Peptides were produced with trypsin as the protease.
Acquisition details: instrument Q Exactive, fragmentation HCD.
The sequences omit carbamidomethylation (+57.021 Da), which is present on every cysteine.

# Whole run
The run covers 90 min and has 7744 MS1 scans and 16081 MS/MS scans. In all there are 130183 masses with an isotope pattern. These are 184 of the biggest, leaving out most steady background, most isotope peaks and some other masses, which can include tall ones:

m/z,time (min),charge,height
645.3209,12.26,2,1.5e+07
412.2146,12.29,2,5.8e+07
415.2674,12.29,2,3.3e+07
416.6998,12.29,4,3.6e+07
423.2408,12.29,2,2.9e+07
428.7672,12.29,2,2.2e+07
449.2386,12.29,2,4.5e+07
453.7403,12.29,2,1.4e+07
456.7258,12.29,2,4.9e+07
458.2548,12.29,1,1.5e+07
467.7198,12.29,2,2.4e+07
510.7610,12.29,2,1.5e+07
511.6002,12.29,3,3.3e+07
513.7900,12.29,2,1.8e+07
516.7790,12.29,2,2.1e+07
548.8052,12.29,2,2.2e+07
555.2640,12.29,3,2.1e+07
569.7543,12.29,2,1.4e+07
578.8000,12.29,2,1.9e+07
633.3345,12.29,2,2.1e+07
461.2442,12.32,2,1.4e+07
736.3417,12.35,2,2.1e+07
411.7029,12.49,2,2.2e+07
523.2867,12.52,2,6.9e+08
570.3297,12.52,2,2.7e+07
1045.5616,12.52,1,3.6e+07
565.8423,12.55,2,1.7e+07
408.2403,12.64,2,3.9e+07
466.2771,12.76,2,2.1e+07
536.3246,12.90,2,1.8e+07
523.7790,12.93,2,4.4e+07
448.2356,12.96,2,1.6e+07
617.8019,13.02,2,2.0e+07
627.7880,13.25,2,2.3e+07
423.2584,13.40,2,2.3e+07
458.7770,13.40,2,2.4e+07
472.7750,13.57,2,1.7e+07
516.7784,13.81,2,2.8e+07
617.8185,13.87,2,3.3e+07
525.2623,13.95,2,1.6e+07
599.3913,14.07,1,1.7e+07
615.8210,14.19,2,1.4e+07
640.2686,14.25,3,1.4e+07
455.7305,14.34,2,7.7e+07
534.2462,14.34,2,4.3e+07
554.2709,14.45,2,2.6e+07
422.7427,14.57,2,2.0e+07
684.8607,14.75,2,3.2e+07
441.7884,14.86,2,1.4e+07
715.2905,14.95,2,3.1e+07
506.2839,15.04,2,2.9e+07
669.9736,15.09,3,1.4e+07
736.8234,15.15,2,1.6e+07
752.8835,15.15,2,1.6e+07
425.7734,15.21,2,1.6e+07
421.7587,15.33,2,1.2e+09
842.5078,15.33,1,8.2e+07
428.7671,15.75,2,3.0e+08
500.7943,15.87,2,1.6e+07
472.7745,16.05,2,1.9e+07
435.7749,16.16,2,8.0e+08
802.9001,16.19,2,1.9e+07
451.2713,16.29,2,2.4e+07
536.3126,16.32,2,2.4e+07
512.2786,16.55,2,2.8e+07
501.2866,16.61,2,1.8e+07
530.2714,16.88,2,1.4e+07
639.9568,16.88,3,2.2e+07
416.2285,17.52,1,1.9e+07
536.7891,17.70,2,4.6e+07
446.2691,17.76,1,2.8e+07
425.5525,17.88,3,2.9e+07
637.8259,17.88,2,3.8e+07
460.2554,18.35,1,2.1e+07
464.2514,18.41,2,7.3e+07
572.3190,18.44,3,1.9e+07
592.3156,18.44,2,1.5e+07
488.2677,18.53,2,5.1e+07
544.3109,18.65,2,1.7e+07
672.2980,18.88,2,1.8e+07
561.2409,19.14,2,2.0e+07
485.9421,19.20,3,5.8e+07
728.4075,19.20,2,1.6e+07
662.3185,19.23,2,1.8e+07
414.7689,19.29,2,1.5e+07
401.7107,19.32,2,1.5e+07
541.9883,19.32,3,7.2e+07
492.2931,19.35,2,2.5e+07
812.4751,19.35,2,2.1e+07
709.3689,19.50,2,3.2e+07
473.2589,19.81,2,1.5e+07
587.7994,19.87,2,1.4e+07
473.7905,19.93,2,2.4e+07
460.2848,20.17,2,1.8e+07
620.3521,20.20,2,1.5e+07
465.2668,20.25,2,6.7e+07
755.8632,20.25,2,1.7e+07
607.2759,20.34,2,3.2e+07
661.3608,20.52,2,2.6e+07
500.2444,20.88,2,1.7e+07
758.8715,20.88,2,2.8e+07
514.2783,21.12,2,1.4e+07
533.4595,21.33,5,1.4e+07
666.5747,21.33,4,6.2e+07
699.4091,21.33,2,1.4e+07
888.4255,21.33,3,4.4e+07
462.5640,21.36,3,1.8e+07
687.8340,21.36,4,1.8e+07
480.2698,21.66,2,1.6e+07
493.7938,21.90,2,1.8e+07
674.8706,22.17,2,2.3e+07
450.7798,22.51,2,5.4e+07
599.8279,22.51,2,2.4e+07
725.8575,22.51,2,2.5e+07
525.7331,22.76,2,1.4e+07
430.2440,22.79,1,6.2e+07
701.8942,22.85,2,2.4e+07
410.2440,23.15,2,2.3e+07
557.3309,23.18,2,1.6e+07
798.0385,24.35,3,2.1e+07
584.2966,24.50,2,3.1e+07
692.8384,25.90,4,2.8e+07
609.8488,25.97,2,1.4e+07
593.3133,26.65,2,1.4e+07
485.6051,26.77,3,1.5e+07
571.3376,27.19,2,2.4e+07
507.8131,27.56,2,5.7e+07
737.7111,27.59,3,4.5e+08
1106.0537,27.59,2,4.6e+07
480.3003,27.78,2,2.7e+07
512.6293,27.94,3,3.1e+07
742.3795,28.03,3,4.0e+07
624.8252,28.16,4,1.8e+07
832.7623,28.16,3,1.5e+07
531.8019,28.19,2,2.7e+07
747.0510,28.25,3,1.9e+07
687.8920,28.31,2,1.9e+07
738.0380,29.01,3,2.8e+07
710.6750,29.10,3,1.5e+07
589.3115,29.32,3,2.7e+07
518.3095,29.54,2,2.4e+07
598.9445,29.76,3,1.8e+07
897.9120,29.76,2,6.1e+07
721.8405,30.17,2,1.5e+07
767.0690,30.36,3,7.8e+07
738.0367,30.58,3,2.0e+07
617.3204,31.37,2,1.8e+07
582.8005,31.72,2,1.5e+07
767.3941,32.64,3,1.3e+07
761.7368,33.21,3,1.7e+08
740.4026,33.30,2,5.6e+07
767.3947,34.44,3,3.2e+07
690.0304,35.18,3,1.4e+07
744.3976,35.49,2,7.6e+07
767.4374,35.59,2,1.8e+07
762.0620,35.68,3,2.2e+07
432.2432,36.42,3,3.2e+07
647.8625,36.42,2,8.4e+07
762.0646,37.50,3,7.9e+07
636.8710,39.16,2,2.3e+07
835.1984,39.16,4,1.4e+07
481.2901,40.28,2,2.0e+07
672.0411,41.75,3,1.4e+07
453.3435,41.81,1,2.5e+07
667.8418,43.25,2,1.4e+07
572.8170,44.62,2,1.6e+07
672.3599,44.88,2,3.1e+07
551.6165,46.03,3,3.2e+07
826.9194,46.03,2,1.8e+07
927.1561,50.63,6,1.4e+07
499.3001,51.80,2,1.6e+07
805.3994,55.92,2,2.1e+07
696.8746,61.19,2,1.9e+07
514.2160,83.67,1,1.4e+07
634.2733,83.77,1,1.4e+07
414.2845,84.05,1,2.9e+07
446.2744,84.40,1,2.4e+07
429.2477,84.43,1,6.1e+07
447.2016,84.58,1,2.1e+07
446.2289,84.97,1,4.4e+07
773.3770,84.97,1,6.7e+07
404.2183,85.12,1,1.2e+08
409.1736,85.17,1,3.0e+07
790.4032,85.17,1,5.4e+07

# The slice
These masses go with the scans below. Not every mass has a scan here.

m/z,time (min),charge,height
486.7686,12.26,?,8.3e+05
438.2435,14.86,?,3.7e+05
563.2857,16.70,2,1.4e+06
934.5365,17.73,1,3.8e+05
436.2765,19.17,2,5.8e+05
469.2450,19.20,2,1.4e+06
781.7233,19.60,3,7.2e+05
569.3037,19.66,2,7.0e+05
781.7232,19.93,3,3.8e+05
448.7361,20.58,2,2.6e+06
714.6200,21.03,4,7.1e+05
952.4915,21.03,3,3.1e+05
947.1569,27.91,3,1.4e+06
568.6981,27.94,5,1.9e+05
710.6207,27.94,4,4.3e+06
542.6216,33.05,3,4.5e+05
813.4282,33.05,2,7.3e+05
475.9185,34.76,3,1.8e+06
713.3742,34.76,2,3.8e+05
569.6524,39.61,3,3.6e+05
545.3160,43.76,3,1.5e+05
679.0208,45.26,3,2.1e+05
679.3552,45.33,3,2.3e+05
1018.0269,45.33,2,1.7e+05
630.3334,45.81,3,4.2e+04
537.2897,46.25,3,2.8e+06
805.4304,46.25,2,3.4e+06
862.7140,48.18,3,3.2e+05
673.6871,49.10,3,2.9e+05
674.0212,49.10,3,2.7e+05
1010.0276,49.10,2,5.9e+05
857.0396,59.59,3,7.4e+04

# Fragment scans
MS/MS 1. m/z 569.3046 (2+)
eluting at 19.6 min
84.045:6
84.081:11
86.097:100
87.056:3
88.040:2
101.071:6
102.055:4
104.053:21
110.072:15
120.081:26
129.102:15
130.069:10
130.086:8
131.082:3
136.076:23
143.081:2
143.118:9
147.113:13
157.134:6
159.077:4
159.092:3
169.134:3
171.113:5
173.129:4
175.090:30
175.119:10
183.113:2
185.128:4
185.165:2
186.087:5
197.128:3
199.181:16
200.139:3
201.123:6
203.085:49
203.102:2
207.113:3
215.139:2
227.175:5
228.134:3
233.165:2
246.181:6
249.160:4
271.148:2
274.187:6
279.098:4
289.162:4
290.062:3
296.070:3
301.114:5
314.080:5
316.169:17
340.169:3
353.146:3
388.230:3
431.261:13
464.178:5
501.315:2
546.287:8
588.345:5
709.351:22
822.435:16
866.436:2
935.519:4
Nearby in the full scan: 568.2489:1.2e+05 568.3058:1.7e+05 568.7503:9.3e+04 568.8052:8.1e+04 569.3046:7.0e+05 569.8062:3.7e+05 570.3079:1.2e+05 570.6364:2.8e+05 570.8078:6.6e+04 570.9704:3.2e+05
Assignment: MAILYDGQVK
Match probability: 0.99
Fragment ions: 147.113 [y1], 246.181 [y2], 431.261 [y4], 546.287 [y5], 709.351 [y6], 822.435 [y7], 935.519 [y8], 203.085 [b2], 316.169 [b3], 129.102 [y1-H2O], 130.086 [y1-NH3], 175.090 [a2], 157.134 [int. AI-CO], 185.128 [int. AI], 186.087 [int. GQ], 199.181 [int. IL-CO], 200.139 [int. QV-CO], 227.175 [int. IL], 228.134 [int. QV], 279.098 [int. YD], 301.114 [int. DGQ], 464.178 [int. YDGQ], 84.045 [Imm-Q-NH3], 84.081 [Imm-K-NH3], 86.097 [Imm-L/I], 88.040 [Imm-D], 101.071 [Imm-Q], 104.053 [Imm-M], 136.076 [Imm-Y]

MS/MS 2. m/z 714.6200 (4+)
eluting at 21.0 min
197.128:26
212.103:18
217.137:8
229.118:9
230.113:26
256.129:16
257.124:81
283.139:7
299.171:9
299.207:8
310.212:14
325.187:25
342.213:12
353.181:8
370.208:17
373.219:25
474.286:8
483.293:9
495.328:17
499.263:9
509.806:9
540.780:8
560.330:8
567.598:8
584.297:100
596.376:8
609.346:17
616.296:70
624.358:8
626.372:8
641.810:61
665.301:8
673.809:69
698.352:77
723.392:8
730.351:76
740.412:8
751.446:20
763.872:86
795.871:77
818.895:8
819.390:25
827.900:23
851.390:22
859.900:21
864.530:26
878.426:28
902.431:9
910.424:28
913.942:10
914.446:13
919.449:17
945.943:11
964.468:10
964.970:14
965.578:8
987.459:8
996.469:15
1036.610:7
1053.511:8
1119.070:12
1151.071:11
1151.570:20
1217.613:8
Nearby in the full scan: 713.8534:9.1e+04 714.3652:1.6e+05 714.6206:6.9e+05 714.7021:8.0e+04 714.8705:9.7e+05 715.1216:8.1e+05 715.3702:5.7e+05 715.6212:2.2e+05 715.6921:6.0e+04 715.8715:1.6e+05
Assignment: ANALGKPVITATQMLDSM[Oxidation]QENPRPTR
Match probability: 0.99
Fragment ions: 373.219 [y3], 626.372 [y5], 740.412 [y6], 499.263 [y8(2+)], 616.296 [y10(2+)], 673.809 [y11(2+)], 730.351 [y12(2+)], 795.871 [y13(2+)], 859.900 [y14(2+)], 910.424 [y15(2+)], 945.943 [y16(2+)], 996.469 [y17(2+)], 1151.071 [y20(2+)], 257.124 [b3], 370.208 [b4], 751.446 [b8], 864.530 [b9], 965.578 [b10], 483.293 [b10(2+)], 1036.610 [b11], 609.346 [y5-NH3], 723.392 [y6-NH3], 584.297 [y10-CH4SO(2+)], 641.810 [y11-CH4SO(2+)], 665.301 [y11-NH3(2+)], 698.352 [y12-CH4SO(2+)], 763.872 [y13-CH4SO(2+)], 827.900 [y14-CH4SO(2+)], 851.390 [y14-NH3(2+)], 878.426 [y15-CH4SO(2+)], 913.942 [y16-CH4SO(2+)], 964.468 [y17-CH4SO(2+)], 987.459 [y17-H2O(2+)], 1119.070 [y20-CH4SO(2+)], 353.181 [b4-NH3], 474.286 [b10-H2O(2+)], 509.806 [b11-H2O(2+)], 560.330 [b12-H2O(2+)], 624.358 [b13-H2O(2+)], 342.213 [a4], 197.128 [int. PV], 212.103 [int. NP], 229.118 [int. LD], 230.113 [int. TQ], 299.171 [int. NAL], 299.207 [int. LGK], 310.212 [int. PVI], 914.446 [y16-CH4SO(2+) 13C], 964.970 [y17-CH4SO(2+) 13C], 1151.570 [y20(2+) 13C]

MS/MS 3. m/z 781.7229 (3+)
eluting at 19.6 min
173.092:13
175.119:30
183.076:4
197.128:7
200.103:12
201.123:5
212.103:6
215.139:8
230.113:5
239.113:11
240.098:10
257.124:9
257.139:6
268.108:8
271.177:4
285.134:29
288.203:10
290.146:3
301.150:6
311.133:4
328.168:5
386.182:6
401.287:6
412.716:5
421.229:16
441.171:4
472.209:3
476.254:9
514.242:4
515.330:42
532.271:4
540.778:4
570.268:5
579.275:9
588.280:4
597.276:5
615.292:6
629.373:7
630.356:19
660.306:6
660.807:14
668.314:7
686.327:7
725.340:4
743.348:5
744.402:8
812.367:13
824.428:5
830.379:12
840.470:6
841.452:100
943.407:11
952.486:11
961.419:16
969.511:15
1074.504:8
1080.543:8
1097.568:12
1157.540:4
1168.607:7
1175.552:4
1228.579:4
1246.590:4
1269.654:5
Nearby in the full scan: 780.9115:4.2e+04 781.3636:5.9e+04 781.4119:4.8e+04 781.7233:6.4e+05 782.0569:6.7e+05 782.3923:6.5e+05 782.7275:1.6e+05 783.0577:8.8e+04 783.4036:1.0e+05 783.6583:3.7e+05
Assignment: FHTQTAGSMLTAQQPNN[Deamidated]NIIR
Match probability: 0.80
Other candidates: FHTQTAGSMLTAQQPNNN[Deamidated]IIR (prob. 0.10); FHTQTAGSMLTAQQPN[Deamidated]NNIIR (prob. 0.05)
The doubt is over which residue is modified.
Fragment ions, taking the likeliest candidate: 175.119 [y1], 288.203 [y2], 401.287 [y3], 515.330 [y4], 630.356 [y5], 744.402 [y6], 841.452 [y7], 421.229 [y7(2+)], 969.511 [y8], 1097.568 [y9], 1168.607 [y10], 1269.654 [y11], 285.134 [b2], 386.182 [b3], 514.242 [b4], 615.292 [b5], 686.327 [b6], 743.348 [b7], 830.379 [b8], 961.419 [b9], 1074.504 [b10], 1175.552 [b11], 588.280 [b11(2+)], 1246.590 [b12], 271.177 [y2-NH3], 824.428 [y7-NH3], 412.716 [y7-NH3(2+)], 952.486 [y8-NH3], 1080.543 [y9-NH3], 540.778 [y9-NH3(2+)], 597.276 [b5-H2O], 668.314 [b6-H2O], 725.340 [b7-H2O], 812.367 [b8-H2O], 943.407 [b9-H2O], 472.209 [b9-H2O(2+)], 1157.540 [b11-H2O], 579.275 [b11-H2O(2+)], 1228.579 [b12-H2O], 257.139 [a2], 173.092 [int. TA], 197.128 [int. LT-H2O], 200.103 [int. AQ], 212.103 [int. PN], 215.139 [int. LT], 230.113 [int. TQ], 239.113 [int. HT], 257.124 [int. QQ], 301.150 [int. QTA], 441.171 [int. PNN[Deamidated]N]

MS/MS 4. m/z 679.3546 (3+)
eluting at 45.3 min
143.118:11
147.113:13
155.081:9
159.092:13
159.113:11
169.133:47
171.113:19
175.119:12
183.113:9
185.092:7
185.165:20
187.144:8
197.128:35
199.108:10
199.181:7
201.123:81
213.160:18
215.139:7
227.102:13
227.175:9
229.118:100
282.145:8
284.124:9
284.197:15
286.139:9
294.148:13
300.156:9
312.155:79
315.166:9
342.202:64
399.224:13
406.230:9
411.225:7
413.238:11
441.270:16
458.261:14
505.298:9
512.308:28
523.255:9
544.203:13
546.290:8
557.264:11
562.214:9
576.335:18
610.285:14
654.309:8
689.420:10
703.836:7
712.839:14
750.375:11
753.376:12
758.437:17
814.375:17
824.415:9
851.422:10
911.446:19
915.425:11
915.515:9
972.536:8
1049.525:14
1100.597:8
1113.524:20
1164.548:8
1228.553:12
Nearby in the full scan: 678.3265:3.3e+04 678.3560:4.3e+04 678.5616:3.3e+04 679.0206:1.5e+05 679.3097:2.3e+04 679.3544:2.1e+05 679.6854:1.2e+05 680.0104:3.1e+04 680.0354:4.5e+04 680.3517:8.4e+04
Assignment: DLLVAVPVDPTTGFSTQM[Oxidation]K at M+1
Match probability: 0.99
Fragment ions: 147.113 [y1], 294.148 [y2], 523.255 [y4], 610.285 [y5], 814.375 [y7], 915.425 [y8], 1113.524 [y10], 557.264 [y10(2+)], 1228.553 [y11], 712.839 [y13(2+)], 229.118 [b2], 342.202 [b3], 441.270 [b4], 512.308 [b5], 546.290 [y5-CH4SO], 750.375 [y7-CH4SO], 851.422 [y8-CH4SO], 1049.525 [y10-CH4SO], 1164.548 [y11-CH4SO], 703.836 [y13-H2O(2+)], 201.123 [a2], 143.118 [int. VA-CO], 169.133 [int. VP-CO], 171.113 [int. VA], 185.165 [int. LV-CO], 197.128 [int. VP], 199.108 [int. PT], 199.181 [int. LL-CO], 213.160 [int. LV], 227.175 [int. LL], 282.145 [int. PTT-H2O], 284.197 [int. LVA], 300.156 [int. PTT], 312.155 [int. PVD], 411.225 [int. VPVD]

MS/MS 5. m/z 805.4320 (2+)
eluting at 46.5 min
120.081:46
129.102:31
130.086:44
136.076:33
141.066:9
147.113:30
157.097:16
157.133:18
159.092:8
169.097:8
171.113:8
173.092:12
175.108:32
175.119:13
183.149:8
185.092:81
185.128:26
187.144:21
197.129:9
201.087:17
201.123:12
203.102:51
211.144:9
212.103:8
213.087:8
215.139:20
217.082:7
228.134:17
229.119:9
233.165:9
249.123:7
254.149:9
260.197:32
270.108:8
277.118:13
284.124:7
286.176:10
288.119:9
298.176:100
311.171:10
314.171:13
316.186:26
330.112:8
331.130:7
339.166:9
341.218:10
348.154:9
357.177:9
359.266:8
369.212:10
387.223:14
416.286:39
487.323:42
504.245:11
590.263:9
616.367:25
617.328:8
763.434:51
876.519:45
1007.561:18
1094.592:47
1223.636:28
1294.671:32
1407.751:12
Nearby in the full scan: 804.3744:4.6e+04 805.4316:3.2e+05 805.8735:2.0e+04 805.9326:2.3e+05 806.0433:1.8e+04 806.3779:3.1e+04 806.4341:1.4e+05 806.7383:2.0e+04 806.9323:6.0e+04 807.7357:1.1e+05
Assignment: TTLAESMLFEAGVIK
Match probability: 0.99
Fragment ions: 147.113 [y1], 260.197 [y2], 359.266 [y3], 416.286 [y4], 487.323 [y5], 616.367 [y6], 763.434 [y7], 876.519 [y8], 1007.561 [y9], 1094.592 [y10], 1223.636 [y11], 1294.671 [y12], 1407.751 [y13], 203.102 [b2], 316.186 [b3], 387.223 [b4], 129.102 [y1-H2O], 130.086 [y1-NH3], 185.092 [b2-H2O], 298.176 [b3-H2O], 369.212 [b4-H2O], 175.108 [a2], 157.097 [int. GV], 157.133 [int. LA-CO], 173.092 [int. AE-CO], 185.128 [int. LA], 187.144 [int. TL-CO], 197.129 [int. TL-H2O], 201.087 [int. AE], 215.139 [int. TL], 217.082 [int. ES], 228.134 [int. AGV], 249.123 [int. FE-CO], 270.108 [int. AES-H2O], 277.118 [int. FE], 286.176 [int. TLA], 288.119 [int. AES], 314.171 [int. LAE], 341.218 [int. AGVI], 348.154 [int. FEA], 357.177 [int. EAGV], 120.081 [Imm-F]

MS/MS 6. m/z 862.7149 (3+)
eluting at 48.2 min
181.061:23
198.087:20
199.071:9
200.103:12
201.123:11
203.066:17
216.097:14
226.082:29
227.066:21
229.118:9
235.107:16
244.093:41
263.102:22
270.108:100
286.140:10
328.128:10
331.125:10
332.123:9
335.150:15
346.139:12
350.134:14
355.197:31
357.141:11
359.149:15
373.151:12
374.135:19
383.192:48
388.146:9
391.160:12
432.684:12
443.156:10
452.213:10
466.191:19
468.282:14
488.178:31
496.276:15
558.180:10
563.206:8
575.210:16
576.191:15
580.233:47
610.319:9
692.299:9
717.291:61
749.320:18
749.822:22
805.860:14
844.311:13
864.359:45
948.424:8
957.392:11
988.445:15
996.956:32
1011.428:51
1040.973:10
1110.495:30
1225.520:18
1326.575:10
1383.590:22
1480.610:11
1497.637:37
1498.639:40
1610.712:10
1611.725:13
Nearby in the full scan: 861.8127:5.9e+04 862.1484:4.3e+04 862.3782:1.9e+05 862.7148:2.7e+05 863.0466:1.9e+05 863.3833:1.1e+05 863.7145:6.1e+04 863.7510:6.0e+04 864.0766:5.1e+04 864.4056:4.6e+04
Assignment: QDFDSPGDLINGTDVFFHNMCR at M+1
Match probability: 0.90
Fragment ions: 335.150 [y2], 466.191 [y3], 580.233 [y4], 717.291 [y5], 359.149 [y5(2+)], 864.359 [y6], 432.684 [y6(2+)], 1011.428 [y7], 1110.495 [y8], 1225.520 [y9], 1326.575 [y10], 1383.590 [y11], 692.299 [y11(2+)], 1497.637 [y12], 749.320 [y12(2+)], 1610.712 [y13], 805.860 [y13(2+)], 948.424 [y16(2+)], 996.956 [y17(2+)], 244.093 [b2], 391.160 [b3], 563.206 [y4-NH3], 1480.610 [y12-NH3], 988.445 [y17-NH3(2+)], 226.082 [b2-H2O], 227.066 [b2-NH3], 373.151 [b3-H2O], 374.135 [b3-NH3], 488.178 [b4-H2O], 575.210 [b5-H2O], 576.191 [b5-NH3], 844.311 [b8-H2O], 957.392 [b9-H2O], 216.097 [a2], 201.123 [int. DL-CO], 203.066 [int. DS], 229.118 [int. DL], 235.107 [int. DF-CO], 263.102 [int. DF], 270.108 [int. PGD], 286.140 [int. GDL], 332.123 [int. FDS-H2O], 350.134 [int. FDS], 357.141 [int. DSPG], 383.192 [int. PGDL], 388.146 [int. NGTD], 496.276 [int. PGDLI], 610.319 [int. PGDLIN], 749.822 [y12(2+) 13C], 1498.639 [y12 13C], 1611.725 [y13 13C]

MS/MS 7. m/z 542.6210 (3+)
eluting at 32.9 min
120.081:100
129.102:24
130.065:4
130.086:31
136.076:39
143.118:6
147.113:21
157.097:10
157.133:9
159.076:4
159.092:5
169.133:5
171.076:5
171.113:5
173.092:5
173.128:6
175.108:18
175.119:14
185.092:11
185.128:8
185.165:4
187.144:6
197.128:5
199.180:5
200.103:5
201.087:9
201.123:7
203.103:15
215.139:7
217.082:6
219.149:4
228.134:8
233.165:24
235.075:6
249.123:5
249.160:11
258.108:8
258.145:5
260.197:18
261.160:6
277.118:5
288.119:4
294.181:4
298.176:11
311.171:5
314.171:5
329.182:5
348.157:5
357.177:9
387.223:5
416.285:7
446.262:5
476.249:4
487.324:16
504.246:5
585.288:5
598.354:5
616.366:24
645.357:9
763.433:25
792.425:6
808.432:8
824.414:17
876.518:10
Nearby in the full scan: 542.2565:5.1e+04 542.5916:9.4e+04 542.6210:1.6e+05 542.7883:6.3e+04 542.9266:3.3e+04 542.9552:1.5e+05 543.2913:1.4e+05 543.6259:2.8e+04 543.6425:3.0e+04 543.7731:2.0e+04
Against scan 5, this peptide measures about 15.99 Da heavier. Recurring here: scan 5's b4, y1, y2, y4, y5, y6, y7 and y8.
Assignment: TTLAESM[Oxidation]LFEAGVIK
Match probability: 0.99
Fragment ions: 147.113 [y1], 260.197 [y2], 416.285 [y4], 487.324 [y5], 616.366 [y6], 763.433 [y7], 876.518 [y8], 203.103 [b2], 387.223 [b4], 129.102 [y1-H2O], 130.086 [y1-NH3], 598.354 [y6-H2O], 185.092 [b2-H2O], 298.176 [b3-H2O], 585.288 [b6-H2O], 175.108 [a2], 157.097 [int. GV], 157.133 [int. LA-CO], 173.092 [int. AE-CO], 185.128 [int. LA], 187.144 [int. TL-CO], 197.128 [int. TL-H2O], 201.087 [int. AE], 215.139 [int. TL], 228.134 [int. AGV], 233.165 [int. LF-CO], 235.075 [int. SM[Oxidation]], 249.123 [int. FE-CO], 258.108 [int. EAG], 261.160 [int. LF], 277.118 [int. FE], 314.171 [int. LAE], 348.157 [int. SM[Oxidation]L], 357.177 [int. EAGV], 120.081 [Imm-F]
Likely interfering peptide: TDAEGVEMFAQAVEK, 3+, precursor 542.26. Ions: 217.082 [b2], 288.119 [b3], 446.262 [y4], 645.357 [y6], 792.425 [y7]

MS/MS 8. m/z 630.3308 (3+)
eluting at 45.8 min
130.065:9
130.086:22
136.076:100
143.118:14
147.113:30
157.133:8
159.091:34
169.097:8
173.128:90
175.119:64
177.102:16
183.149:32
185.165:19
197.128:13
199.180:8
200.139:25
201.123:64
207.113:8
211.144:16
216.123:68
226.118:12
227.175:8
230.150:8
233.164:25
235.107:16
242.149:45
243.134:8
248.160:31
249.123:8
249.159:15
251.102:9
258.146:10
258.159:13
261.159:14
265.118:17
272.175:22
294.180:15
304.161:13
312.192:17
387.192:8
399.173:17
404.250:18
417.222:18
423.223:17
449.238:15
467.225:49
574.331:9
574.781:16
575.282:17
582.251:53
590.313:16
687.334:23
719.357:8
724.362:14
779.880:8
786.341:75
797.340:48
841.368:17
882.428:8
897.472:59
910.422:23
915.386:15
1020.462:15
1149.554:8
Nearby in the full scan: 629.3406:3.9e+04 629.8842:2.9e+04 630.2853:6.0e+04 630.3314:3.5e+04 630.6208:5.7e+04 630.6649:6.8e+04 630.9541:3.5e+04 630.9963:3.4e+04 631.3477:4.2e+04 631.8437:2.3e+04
Assignment: SLIQWIKDWEADGVTK
Match probability: 0.99
Fragment ions: 147.113 [y1], 248.160 [y2], 404.250 [y4], 590.313 [y6], 719.357 [y7], 1020.462 [y9], 574.781 [y10(2+)], 724.362 [y12(2+)], 201.123 [b2], 130.086 [y1-NH3], 230.150 [y2-H2O], 779.880 [y13-NH3(2+)], 173.128 [a2], 258.146 [int. GVT], 159.091 [Imm-W], 575.282 [y10(2+) 13C]

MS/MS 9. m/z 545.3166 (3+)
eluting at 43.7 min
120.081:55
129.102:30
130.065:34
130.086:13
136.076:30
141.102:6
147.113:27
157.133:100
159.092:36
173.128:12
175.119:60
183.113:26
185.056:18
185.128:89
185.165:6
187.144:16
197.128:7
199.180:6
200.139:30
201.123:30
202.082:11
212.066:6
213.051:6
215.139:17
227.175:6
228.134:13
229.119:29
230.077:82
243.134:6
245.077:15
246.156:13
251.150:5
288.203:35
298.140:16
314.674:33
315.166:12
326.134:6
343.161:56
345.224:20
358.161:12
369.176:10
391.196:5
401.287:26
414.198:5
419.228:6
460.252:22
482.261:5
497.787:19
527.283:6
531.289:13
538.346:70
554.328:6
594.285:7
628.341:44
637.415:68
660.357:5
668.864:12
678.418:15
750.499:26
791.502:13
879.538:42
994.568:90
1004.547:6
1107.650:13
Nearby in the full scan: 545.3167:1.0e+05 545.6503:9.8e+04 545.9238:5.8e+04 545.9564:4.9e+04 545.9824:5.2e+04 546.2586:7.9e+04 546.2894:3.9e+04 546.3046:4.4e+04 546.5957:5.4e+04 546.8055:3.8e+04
Assignment: IALDNIDEIVHIIR
Match probability: 0.99
Fragment ions: 175.119 [y1], 288.203 [y2], 401.287 [y3], 538.346 [y4], 637.415 [y5], 750.499 [y6], 879.538 [y7], 994.568 [y8], 497.787 [y8(2+)], 1107.650 [y9], 554.328 [y9(2+)], 668.864 [y11(2+)], 185.128 [b2], 527.283 [b5], 660.357 [y11-NH3(2+)], 157.133 [a2], 199.180 [int. II-CO], 200.139 [int. NI-CO], 201.123 [int. LD-CO], 202.082 [int. DN-CO], 215.139 [int. EI-CO], 227.175 [int. II], 228.134 [int. NI], 229.119 [int. LD], 230.077 [int. DN], 243.134 [int. EI], 245.077 [int. DE], 251.150 [int. HI], 343.161 [int. LDN], 358.161 [int. IDE], 414.198 [int. ALDN]

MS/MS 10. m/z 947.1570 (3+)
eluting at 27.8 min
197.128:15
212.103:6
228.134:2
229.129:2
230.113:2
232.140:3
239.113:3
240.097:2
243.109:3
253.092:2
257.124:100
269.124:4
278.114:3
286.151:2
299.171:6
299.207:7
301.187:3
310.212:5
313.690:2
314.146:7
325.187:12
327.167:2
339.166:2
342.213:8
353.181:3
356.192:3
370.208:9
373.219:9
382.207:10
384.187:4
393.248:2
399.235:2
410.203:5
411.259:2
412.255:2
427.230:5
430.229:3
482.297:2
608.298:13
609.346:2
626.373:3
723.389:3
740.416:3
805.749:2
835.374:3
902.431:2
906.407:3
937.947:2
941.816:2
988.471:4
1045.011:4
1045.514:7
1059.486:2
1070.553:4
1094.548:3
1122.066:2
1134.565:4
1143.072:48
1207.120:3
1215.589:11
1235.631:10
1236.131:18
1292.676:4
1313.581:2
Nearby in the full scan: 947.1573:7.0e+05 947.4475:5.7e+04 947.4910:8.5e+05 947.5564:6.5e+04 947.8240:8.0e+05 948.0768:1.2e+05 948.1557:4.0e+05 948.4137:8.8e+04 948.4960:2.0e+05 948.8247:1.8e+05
Compared with scan 2, this peptide measures about 16.00 Da lighter. Recurring here: scan 2's b3, b4, y3, y5 and y6. Shifted by that mass, divided by the ion's charge: scan 2's y10(2+) to 608.298, y15(2+) to 902.431, y16(2+) to 937.947, y17(2+) to 988.471, y20(2+) to 1143.072.
Assignment: ANALGKPVITATQMLDSMQENPRPTR
Match probability: 0.99
Fragment ions: 373.219 [y3], 626.373 [y5], 313.690 [y5(2+)], 740.416 [y6], 1215.589 [y10], 608.298 [y10(2+)], 902.431 [y15(2+)], 937.947 [y16(2+)], 988.471 [y17(2+)], 1045.011 [y18(2+)], 1094.548 [y19(2+)], 1143.072 [y20(2+)], 1207.120 [y21(2+)], 1235.631 [y22(2+)], 257.124 [b3], 370.208 [b4], 427.230 [b5], 356.192 [y3-NH3], 609.346 [y5-NH3], 723.389 [y6-NH3], 1313.581 [y11-NH3], 1134.565 [y20-NH3(2+)], 239.113 [b3-H2O], 240.097 [b3-NH3], 353.181 [b4-NH3], 410.203 [b5-NH3], 229.129 [a3], 342.213 [a4], 399.235 [a5], 197.128 [int. PV], 212.103 [int. NP], 230.113 [int. TQ], 299.171 [int. NAL], 299.207 [int. LGK], 310.212 [int. PVI], 411.259 [int. PVIT], 482.297 [int. PVITA], 1045.514 [y18(2+) 13C], 1236.131 [y22(2+) 13C]

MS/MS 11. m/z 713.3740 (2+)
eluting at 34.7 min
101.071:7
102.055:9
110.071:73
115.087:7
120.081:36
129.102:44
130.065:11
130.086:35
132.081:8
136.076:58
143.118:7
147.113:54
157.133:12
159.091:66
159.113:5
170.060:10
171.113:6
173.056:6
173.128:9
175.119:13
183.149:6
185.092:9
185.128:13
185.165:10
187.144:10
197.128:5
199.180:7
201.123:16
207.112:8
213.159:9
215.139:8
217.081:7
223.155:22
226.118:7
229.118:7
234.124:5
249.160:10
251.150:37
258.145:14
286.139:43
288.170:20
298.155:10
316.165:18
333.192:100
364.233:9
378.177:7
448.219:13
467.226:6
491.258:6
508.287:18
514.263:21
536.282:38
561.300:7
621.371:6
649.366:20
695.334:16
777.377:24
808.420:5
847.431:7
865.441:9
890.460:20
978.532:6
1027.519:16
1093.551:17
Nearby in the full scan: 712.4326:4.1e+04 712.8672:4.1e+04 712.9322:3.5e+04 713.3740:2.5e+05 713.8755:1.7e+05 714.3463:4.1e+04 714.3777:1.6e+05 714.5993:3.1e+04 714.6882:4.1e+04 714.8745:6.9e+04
Assignment: DGLLHISEIDWK
Match probability: 0.99
Fragment ions: 147.113 [y1], 333.192 [y2], 448.219 [y3], 561.300 [y4], 777.377 [y6], 890.460 [y7], 1027.519 [y8], 514.263 [y8(2+)], 173.056 [b2], 286.139 [b3], 536.282 [b5], 649.366 [b6], 865.441 [b8], 978.532 [b9], 1093.551 [b10], 129.102 [y1-H2O], 130.086 [y1-NH3], 316.165 [y2-NH3], 847.431 [b8-H2O], 258.145 [a3], 508.287 [a5], 621.371 [a6], 143.118 [int. GL-CO], 171.113 [int. GL], 173.128 [int. IS-CO], 201.123 [int. IS], 217.081 [int. SE], 223.155 [int. LH-CO], 229.118 [int. ID], 251.150 [int. LH], 364.233 [int. LLH], 467.226 [int. HISE], 102.055 [Imm-E], 110.071 [Imm-H], 159.091 [Imm-W]

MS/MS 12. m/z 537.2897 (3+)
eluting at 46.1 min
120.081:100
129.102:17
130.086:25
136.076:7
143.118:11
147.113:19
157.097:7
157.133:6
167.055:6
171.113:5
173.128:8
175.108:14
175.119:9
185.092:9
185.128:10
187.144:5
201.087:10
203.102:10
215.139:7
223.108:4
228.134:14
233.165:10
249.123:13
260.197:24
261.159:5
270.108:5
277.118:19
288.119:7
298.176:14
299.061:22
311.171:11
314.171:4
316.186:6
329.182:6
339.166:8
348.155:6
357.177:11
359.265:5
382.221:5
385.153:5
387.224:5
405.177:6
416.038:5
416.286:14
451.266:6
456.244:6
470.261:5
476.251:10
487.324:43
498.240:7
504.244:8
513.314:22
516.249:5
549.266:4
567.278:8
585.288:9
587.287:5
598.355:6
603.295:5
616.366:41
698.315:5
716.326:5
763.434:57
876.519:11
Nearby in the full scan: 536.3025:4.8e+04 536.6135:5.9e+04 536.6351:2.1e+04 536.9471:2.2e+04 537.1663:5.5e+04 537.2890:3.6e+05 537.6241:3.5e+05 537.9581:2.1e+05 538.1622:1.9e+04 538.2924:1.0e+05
The same neutral mass as scan 5, at another charge and at about the same time. The peaks in common include scan 5's y1, y2, y3, y4, y5, y6, y7 and y8.
Assignment: TTLAESMLFEAGVIK
Match probability: 0.99
Fragment ions: 147.113 [y1], 260.197 [y2], 359.265 [y3], 416.286 [y4], 487.324 [y5], 616.366 [y6], 763.434 [y7], 382.221 [y7(2+)], 876.519 [y8], 203.102 [b2], 316.186 [b3], 387.224 [b4], 603.295 [b6], 129.102 [y1-H2O], 130.086 [y1-NH3], 598.355 [y6-H2O], 185.092 [b2-H2O], 298.176 [b3-H2O], 585.288 [b6-H2O], 716.326 [b7-H2O], 175.108 [a2], 157.097 [int. GV], 157.133 [int. LA-CO], 185.128 [int. LA], 187.144 [int. TL-CO], 201.087 [int. AE], 215.139 [int. TL], 228.134 [int. AGV], 233.165 [int. LF-CO], 249.123 [int. FE-CO], 261.159 [int. LF], 270.108 [int. AES-H2O], 277.118 [int. FE], 288.119 [int. AES], 314.171 [int. LAE], 348.155 [int. FEA], 357.177 [int. EAGV], 405.177 [int. FEAG], 120.081 [Imm-F]

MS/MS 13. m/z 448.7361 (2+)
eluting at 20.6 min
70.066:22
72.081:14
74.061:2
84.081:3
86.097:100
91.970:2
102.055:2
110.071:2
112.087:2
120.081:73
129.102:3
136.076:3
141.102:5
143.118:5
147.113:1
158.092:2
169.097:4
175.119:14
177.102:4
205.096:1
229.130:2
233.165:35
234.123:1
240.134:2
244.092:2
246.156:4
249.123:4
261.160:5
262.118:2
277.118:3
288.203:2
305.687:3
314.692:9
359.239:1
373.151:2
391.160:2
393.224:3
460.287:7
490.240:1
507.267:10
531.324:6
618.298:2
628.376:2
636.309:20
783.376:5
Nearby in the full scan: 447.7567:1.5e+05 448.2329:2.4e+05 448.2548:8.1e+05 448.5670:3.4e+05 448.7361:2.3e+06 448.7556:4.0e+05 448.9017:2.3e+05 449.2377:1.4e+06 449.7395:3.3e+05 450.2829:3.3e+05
Assignment: LFENFAR
Match probability: 0.95
Fragment ions: 175.119 [y1], 246.156 [y2], 393.224 [y3], 507.267 [y4], 636.309 [y5], 783.376 [y6], 261.160 [b2], 158.092 [y1-NH3], 229.130 [y2-NH3], 490.240 [y4-NH3], 618.298 [y5-H2O], 233.165 [a2], 234.123 [int. NF-CO], 244.092 [int. EN], 249.123 [int. FE-CO], 262.118 [int. NF], 277.118 [int. FE], 373.151 [int. FEN-H2O], 391.160 [int. FEN], 86.097 [Imm-L/I], 102.055 [Imm-E], 112.087 [Imm-R-NH3], 120.081 [Imm-F]

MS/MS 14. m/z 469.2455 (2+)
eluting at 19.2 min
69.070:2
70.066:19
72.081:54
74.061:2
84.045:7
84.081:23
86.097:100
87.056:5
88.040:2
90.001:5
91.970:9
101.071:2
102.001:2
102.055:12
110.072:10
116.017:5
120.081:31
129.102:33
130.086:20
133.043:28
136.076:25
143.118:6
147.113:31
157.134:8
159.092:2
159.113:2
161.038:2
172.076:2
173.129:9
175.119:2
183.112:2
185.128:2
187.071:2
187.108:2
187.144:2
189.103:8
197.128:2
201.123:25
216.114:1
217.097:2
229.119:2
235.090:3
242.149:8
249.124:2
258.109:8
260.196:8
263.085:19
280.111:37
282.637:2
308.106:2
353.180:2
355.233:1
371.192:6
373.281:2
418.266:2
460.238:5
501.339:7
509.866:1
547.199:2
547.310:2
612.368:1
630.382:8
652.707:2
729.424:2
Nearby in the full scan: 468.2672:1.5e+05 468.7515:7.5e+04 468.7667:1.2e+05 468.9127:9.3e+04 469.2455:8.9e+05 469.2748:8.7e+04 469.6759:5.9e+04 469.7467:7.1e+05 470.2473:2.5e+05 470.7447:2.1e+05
Assignment: CFEQLLK
Match probability: 0.98
Fragment ions: 147.113 [y1], 260.196 [y2], 373.281 [y3], 501.339 [y4], 630.382 [y5], 308.106 [b2], 129.102 [y1-H2O], 130.086 [y1-NH3], 612.368 [y5-H2O], 547.199 [b4-H2O], 133.043 [a1], 280.111 [a2], 460.238 [prec-H2O(2+)], 242.149 [int. QL], 258.109 [int. EQ], 353.180 [int. EQL-H2O], 355.233 [int. QLL], 371.192 [int. EQL], 84.045 [Imm-E-H2O], 84.081 [Imm-K-NH3], 86.097 [Imm-L/I], 101.071 [Imm-Q], 102.055 [Imm-E], 120.081 [Imm-F]

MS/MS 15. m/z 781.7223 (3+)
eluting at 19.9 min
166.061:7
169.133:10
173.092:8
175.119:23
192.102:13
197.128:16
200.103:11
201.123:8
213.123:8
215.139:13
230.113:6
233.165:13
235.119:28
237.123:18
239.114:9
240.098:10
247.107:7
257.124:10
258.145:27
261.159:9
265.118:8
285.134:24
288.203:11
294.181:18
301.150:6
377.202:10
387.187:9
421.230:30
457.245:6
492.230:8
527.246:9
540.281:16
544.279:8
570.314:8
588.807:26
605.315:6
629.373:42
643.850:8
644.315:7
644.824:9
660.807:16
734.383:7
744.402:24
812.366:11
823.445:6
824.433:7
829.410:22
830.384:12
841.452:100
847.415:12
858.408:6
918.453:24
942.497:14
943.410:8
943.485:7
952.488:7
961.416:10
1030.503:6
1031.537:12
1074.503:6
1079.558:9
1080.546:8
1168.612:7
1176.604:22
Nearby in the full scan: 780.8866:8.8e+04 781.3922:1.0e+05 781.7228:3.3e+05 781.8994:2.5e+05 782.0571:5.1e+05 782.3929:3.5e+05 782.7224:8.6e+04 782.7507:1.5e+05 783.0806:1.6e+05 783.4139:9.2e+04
Assignment: FHTQTAGSMLTAQQPN[Deamidated]NNIIR
Match probability: 0.90
Other candidates: FHTQTAGSMLTAQQPNNN[Deamidated]IIR (prob. 0.05)
The doubt is over which residue is modified.
Fragment ions, taking the likeliest candidate: 175.119 [y1], 288.203 [y2], 629.373 [y5], 744.402 [y6], 841.452 [y7], 421.230 [y7(2+)], 1168.612 [y10], 285.134 [b2], 830.384 [b8], 961.416 [b9], 1074.503 [b10], 824.433 [y7-NH3], 952.488 [y8-NH3], 1080.546 [y9-NH3], 812.366 [b8-H2O], 943.410 [b9-H2O], 230.113 [int. TAG], 301.150 [int. QTA]

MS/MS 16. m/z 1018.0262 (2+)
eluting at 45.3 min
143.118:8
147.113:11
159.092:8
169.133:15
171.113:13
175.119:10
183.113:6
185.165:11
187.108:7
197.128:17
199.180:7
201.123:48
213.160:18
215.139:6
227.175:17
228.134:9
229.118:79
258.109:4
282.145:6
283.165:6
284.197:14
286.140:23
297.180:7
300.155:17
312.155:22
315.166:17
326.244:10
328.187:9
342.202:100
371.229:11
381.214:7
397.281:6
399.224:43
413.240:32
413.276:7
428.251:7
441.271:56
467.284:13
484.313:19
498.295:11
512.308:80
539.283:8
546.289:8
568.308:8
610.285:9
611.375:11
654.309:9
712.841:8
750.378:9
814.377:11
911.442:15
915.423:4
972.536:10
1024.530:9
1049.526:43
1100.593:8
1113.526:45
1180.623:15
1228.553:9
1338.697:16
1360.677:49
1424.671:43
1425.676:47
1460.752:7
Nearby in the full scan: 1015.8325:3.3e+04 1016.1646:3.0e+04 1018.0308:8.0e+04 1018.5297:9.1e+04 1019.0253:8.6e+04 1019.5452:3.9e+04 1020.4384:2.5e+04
Assignment: DLLVAVPVDPTTGFSTQM[Oxidation]K
Match probability: 0.99
Fragment ions: 147.113 [y1], 610.285 [y5], 814.377 [y7], 915.423 [y8], 1113.526 [y10], 1228.553 [y11], 1424.671 [y13], 712.841 [y13(2+)], 229.118 [b2], 342.202 [b3], 441.271 [b4], 512.308 [b5], 611.375 [b6], 546.289 [y5-CH4SO], 750.378 [y7-CH4SO], 1049.526 [y10-CH4SO], 1360.677 [y13-CH4SO], 201.123 [a2], 413.276 [a4], 484.313 [a5], 143.118 [int. VA-CO], 169.133 [int. VP-CO], 171.113 [int. VA], 185.165 [int. LV-CO], 197.128 [int. VP], 199.180 [int. LL-CO], 213.160 [int. LV], 227.175 [int. LL], 282.145 [int. PTT-H2O], 284.197 [int. LVA], 300.155 [int. PTT], 312.155 [int. PVD], 326.244 [int. LLV], 397.281 [int. LLVA], 1425.676 [y13 13C]

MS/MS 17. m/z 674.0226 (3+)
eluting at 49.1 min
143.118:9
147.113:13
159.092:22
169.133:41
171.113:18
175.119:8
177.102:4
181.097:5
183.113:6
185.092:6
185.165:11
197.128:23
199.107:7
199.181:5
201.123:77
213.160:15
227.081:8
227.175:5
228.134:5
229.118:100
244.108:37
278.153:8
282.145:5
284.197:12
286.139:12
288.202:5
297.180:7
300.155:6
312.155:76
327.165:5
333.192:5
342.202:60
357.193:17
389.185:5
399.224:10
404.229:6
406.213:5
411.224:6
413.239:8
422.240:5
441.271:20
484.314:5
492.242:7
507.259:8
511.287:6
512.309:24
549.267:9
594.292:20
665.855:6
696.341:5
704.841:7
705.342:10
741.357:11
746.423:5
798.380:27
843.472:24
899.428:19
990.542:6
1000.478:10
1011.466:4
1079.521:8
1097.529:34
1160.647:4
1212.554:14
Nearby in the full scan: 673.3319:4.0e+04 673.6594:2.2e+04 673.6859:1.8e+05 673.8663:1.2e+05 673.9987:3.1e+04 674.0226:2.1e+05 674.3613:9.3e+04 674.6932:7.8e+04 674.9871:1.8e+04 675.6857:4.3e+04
Assignment: DLLVAVPVDPTTGFSTQMK at M+1
Match probability: 0.99
Fragment ions: 147.113 [y1], 278.153 [y2], 406.213 [y3], 507.259 [y4], 594.292 [y5], 741.357 [y6], 798.380 [y7], 899.428 [y8], 1000.478 [y9], 1097.529 [y10], 549.267 [y10(2+)], 1212.554 [y11], 704.841 [y13(2+)], 229.118 [b2], 342.202 [b3], 441.271 [b4], 512.309 [b5], 389.185 [y3-NH3], 1079.521 [y10-H2O], 201.123 [a2], 484.314 [a5], 143.118 [int. VA-CO], 169.133 [int. VP-CO], 171.113 [int. VA], 181.097 [int. PT-H2O], 185.165 [int. LV-CO], 197.128 [int. VP], 199.107 [int. PT], 199.181 [int. LL-CO], 213.160 [int. LV], 227.175 [int. LL], 282.145 [int. PTT-H2O], 284.197 [int. LVA], 300.155 [int. PTT], 312.155 [int. PVD], 411.224 [int. VPVD], 705.342 [y13(2+) 13C]

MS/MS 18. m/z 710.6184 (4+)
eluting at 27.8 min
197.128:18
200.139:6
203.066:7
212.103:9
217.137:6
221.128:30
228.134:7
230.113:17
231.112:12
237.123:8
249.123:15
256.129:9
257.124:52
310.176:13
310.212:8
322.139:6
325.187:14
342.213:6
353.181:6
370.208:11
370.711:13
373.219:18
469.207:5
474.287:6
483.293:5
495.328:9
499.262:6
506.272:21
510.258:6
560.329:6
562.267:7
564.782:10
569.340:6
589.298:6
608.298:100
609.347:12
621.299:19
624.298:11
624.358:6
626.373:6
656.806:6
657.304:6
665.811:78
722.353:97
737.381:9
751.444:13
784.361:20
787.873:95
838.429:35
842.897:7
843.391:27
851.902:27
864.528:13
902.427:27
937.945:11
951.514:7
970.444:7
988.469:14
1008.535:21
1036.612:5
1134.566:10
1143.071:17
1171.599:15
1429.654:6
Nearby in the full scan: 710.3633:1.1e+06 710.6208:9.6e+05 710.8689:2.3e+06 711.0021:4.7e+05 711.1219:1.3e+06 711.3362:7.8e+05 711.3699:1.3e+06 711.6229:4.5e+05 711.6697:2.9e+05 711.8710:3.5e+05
The same neutral mass as scan 10, in a different charge state and at about the same time. Recurring here: scan 10's b4, y3, y5, y10(2+), y15(2+), y16(2+), y17(2+) and y20(2+).
Assignment: ANALGKPVITATQMLDSMQENPRPTR
Match probability: 0.99
Fragment ions: 373.219 [y3], 626.373 [y5], 370.711 [y6(2+)], 499.262 [y8(2+)], 564.782 [y9(2+)], 608.298 [y10(2+)], 665.811 [y11(2+)], 722.353 [y12(2+)], 787.873 [y13(2+)], 851.902 [y14(2+)], 902.427 [y15(2+)], 937.945 [y16(2+)], 988.469 [y17(2+)], 1143.071 [y20(2+)], 257.124 [b3], 370.208 [b4], 751.444 [b8], 864.528 [b9], 483.293 [b10(2+)], 1036.612 [b11], 569.340 [b12(2+)], 609.347 [y5-NH3], 656.806 [y11-H2O(2+)], 657.304 [y11-NH3(2+)], 842.897 [y14-H2O(2+)], 843.391 [y14-NH3(2+)], 1134.566 [y20-NH3(2+)], 353.181 [b4-NH3], 474.287 [b10-H2O(2+)], 560.329 [b12-H2O(2+)], 624.358 [b13-H2O(2+)], 342.213 [a4], 197.128 [int. PV], 203.066 [int. DS], 212.103 [int. NP], 230.113 [int. TQ], 310.212 [int. PVI]

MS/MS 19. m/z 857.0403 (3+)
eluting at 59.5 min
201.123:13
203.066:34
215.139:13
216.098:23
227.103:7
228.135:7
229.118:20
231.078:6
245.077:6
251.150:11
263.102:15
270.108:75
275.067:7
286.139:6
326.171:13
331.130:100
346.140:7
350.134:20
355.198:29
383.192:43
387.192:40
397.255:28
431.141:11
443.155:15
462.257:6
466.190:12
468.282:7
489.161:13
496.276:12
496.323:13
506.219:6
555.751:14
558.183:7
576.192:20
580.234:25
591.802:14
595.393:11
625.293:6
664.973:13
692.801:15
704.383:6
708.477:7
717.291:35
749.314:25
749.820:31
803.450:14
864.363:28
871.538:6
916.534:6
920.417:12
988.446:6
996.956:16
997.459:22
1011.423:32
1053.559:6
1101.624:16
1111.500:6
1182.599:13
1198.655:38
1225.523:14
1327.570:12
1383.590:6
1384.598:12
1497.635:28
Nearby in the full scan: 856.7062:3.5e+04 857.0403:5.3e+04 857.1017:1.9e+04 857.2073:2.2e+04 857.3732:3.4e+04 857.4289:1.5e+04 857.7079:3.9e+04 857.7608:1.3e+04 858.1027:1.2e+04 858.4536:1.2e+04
Assignment: [Gln->pyro-Glu]-QDFDSPGDLINGTDVFFHDMCR
Match probability: 0.70
Fragment ions: 466.190 [y3], 1111.500 [y8], 1327.570 [y10], 1384.598 [y11], 692.801 [y11(2+)], 749.820 [y12(2+)], 920.417 [y15(2+)], 997.459 [y17(2+)], 489.161 [b4], 576.192 [b5], 988.446 [y17-H2O(2+)], 558.183 [b5-H2O], 1225.523 [b12-NH3], 346.140 [a3]

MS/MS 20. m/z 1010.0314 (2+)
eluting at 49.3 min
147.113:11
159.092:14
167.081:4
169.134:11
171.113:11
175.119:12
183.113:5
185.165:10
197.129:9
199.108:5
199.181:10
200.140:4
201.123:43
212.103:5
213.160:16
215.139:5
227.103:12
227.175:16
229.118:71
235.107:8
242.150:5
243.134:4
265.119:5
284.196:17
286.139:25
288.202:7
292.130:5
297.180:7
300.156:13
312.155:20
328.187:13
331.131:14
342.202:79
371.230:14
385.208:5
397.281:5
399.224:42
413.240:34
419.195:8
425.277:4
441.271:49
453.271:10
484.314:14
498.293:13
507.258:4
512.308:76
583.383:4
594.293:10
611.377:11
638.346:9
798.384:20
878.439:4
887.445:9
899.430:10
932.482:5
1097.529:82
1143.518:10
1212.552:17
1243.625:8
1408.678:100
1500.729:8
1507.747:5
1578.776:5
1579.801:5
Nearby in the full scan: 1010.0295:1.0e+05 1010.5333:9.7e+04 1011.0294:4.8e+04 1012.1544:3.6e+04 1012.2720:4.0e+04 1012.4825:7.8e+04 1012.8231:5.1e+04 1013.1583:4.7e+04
Against scan 16, the neutral mass is about 15.99 Da lighter. The peaks in common include scan 16's b2, b3, b4, b5, b6 and y1. Shifted by that mass: that scan's y5 to 594.293, y7 to 798.384, y8 to 899.430, y10 to 1097.529, y11 to 1212.552.
Assignment: DLLVAVPVDPTTGFSTQMK
Match probability: 0.99
Fragment ions: 147.113 [y1], 507.258 [y4], 594.293 [y5], 798.384 [y7], 899.430 [y8], 1097.529 [y10], 1212.552 [y11], 1408.678 [y13], 1507.747 [y14], 1578.776 [y15], 229.118 [b2], 342.202 [b3], 441.271 [b4], 512.308 [b5], 611.377 [b6], 201.123 [a2], 484.314 [a5], 583.383 [a6], 169.134 [int. VP-CO], 171.113 [int. VA], 185.165 [int. LV-CO], 197.129 [int. VP], 199.108 [int. PT], 199.181 [int. LL-CO], 213.160 [int. LV], 227.175 [int. LL], 235.107 [int. FS], 284.196 [int. LVA], 292.130 [int. GFS], 300.156 [int. PTT], 312.155 [int. PVD], 397.281 [int. LLVA]

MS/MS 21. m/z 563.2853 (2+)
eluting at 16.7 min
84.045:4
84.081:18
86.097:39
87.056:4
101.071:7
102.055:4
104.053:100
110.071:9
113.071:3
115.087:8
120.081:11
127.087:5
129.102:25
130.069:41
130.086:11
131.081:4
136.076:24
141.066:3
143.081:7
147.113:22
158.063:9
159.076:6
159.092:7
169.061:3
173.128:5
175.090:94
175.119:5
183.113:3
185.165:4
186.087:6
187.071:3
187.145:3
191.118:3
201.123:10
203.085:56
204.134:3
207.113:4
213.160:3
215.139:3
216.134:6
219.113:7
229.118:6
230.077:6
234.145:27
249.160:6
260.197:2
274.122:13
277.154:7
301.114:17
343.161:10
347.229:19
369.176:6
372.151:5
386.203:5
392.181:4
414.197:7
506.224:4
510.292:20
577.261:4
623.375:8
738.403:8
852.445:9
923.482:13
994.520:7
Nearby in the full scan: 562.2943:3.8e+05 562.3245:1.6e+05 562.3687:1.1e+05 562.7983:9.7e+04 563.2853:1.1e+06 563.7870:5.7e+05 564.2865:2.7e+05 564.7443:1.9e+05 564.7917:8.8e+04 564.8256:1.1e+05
Assignment: MAANDIYLSK
Match probability: 0.99
Fragment ions: 147.113 [y1], 234.145 [y2], 347.229 [y3], 510.292 [y4], 623.375 [y5], 738.403 [y6], 852.445 [y7], 923.482 [y8], 994.520 [y9], 203.085 [b2], 274.122 [b3], 129.102 [y1-H2O], 130.086 [y1-NH3], 216.134 [y2-H2O], 175.090 [a2], 115.087 [int. AA-CO], 143.081 [int. AA], 173.128 [int. LS-CO], 183.113 [int. LS-H2O], 186.087 [int. AN], 201.123 [int. LS], 229.118 [int. DI], 230.077 [int. ND], 249.160 [int. IY-CO], 277.154 [int. IY], 301.114 [int. AND], 343.161 [int. NDI], 372.151 [int. AAND], 392.181 [int. DIY], 414.197 [int. ANDI], 506.224 [int. NDIY], 84.081 [Imm-K-NH3], 86.097 [Imm-L/I], 87.056 [Imm-N], 104.053 [Imm-M], 136.076 [Imm-Y]

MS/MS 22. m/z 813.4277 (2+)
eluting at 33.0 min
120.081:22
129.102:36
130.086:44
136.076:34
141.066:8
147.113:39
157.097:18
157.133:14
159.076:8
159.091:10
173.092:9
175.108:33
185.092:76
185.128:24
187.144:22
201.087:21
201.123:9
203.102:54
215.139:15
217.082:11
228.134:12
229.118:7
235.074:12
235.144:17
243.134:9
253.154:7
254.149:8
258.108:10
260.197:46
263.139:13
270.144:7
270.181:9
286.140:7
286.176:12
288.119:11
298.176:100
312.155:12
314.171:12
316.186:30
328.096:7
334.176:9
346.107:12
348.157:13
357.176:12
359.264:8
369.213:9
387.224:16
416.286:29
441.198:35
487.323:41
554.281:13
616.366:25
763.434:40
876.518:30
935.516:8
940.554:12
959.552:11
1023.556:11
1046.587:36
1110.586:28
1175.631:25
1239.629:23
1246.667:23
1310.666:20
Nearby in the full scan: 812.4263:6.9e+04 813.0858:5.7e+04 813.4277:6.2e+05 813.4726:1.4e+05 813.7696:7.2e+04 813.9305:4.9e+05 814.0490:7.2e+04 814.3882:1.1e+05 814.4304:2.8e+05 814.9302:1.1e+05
The same neutral mass as scan 7, in a different charge state and at about the same time. Recurring here: that scan's b4, y1, y2, y4, y5, y6, y7 and y8.
Assignment: TTLAESM[Oxidation]LFEAGVIK
Match probability: 0.99
Fragment ions: 147.113 [y1], 260.197 [y2], 359.264 [y3], 416.286 [y4], 487.323 [y5], 616.366 [y6], 763.434 [y7], 876.518 [y8], 1023.556 [y9], 1110.586 [y10], 1239.629 [y11], 1310.666 [y12], 203.102 [b2], 316.186 [b3], 387.224 [b4], 129.102 [y1-H2O], 130.086 [y1-NH3], 959.552 [y9-CH4SO], 1046.587 [y10-CH4SO], 1175.631 [y11-CH4SO], 1246.667 [y12-CH4SO], 185.092 [b2-H2O], 298.176 [b3-H2O], 369.213 [b4-H2O], 175.108 [a2], 157.097 [int. GV], 157.133 [int. LA-CO], 173.092 [int. AE-CO], 185.128 [int. LA], 187.144 [int. TL-CO], 201.087 [int. AE], 215.139 [int. TL], 217.082 [int. ES], 228.134 [int. AGV], 235.074 [int. SM[Oxidation]], 258.108 [int. EAG], 270.181 [int. GVI], 286.176 [int. TLA], 288.119 [int. AES], 314.171 [int. LAE], 348.157 [int. SM[Oxidation]L], 357.176 [int. EAGV], 120.081 [Imm-F]

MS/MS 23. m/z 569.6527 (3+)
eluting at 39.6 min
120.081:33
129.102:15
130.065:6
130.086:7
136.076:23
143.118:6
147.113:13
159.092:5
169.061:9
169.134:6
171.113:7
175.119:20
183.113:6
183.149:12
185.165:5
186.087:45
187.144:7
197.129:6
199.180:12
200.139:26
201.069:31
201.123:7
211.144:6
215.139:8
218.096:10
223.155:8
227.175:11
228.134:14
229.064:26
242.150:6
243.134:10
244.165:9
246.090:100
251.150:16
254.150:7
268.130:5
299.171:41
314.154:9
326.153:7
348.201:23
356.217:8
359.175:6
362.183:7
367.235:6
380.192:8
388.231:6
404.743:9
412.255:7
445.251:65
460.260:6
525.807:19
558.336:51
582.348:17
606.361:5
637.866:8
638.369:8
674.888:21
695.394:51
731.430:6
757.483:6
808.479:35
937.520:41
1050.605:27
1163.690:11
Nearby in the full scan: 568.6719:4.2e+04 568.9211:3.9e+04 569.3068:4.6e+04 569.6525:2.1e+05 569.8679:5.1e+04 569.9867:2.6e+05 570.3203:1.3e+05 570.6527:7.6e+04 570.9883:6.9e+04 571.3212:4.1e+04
Assignment: MNIGQLLELHLGAAAR
Match probability: 0.99
Fragment ions: 175.119 [y1], 388.231 [y4], 445.251 [y5], 558.336 [y6], 695.394 [y7], 348.201 [y7(2+)], 808.479 [y8], 404.743 [y8(2+)], 937.520 [y9], 1050.605 [y10], 525.807 [y10(2+)], 1163.690 [y11], 582.348 [y11(2+)], 674.888 [y13(2+)], 731.430 [y14(2+)], 246.090 [b2], 359.175 [b3], 460.260 [y9-H2O(2+)], 637.866 [y12-NH3(2+)], 229.064 [b2-NH3], 218.096 [a2], 143.118 [int. IG-CO], 171.113 [int. IG], 186.087 [int. GQ], 199.180 [int. LL-CO], 200.139 [int. NI-CO], 215.139 [int. LE-CO], 223.155 [int. LH-CO], 227.175 [int. LL], 228.134 [int. NI], 242.150 [int. QL], 243.134 [int. LE], 251.150 [int. LH], 299.171 [int. IGQ], 356.217 [int. LLE], 362.183 [int. ELH-H2O], 380.192 [int. ELH], 412.255 [int. IGQL], 638.369 [y12-NH3(2+) 13C]

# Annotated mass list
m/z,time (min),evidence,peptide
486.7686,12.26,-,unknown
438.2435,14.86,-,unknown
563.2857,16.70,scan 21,MAANDIYLSK
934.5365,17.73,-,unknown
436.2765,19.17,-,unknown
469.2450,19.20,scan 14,CFEQLLK
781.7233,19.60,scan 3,FHTQTAGSMLTAQQPNN[Deamidated]NIIR (site uncertain)
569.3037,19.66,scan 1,MAILYDGQVK
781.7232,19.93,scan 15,FHTQTAGSMLTAQQPN[Deamidated]NNIIR (site uncertain)
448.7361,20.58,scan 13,LFENFAR
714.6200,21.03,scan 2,ANALGKPVITATQMLDSM[Oxidation]QENPRPTR
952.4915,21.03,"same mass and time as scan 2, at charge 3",ANALGKPVITATQMLDSM[Oxidation]QENPRPTR
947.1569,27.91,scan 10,ANALGKPVITATQMLDSMQENPRPTR
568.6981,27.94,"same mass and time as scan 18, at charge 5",ANALGKPVITATQMLDSMQENPRPTR
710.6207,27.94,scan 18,ANALGKPVITATQMLDSMQENPRPTR
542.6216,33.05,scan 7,TTLAESM[Oxidation]LFEAGVIK
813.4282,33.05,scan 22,TTLAESM[Oxidation]LFEAGVIK
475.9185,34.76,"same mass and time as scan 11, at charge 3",DGLLHISEIDWK
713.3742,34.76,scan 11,DGLLHISEIDWK
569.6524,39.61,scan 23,MNIGQLLELHLGAAAR
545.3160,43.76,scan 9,IALDNIDEIVHIIR
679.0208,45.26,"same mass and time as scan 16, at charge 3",DLLVAVPVDPTTGFSTQM[Oxidation]K
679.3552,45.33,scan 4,DLLVAVPVDPTTGFSTQM[Oxidation]K at M+1
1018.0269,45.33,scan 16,DLLVAVPVDPTTGFSTQM[Oxidation]K
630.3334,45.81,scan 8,SLIQWIKDWEADGVTK
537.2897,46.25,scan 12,TTLAESMLFEAGVIK
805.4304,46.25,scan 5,TTLAESMLFEAGVIK
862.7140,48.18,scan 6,QDFDSPGDLINGTDVFFHNMCR at M+1
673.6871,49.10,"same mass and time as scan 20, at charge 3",DLLVAVPVDPTTGFSTQMK
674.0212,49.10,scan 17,DLLVAVPVDPTTGFSTQMK at M+1
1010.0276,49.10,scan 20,DLLVAVPVDPTTGFSTQMK
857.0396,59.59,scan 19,[Gln->pyro-Glu]-QDFDSPGDLINGTDVFFHDMCR (uncertain)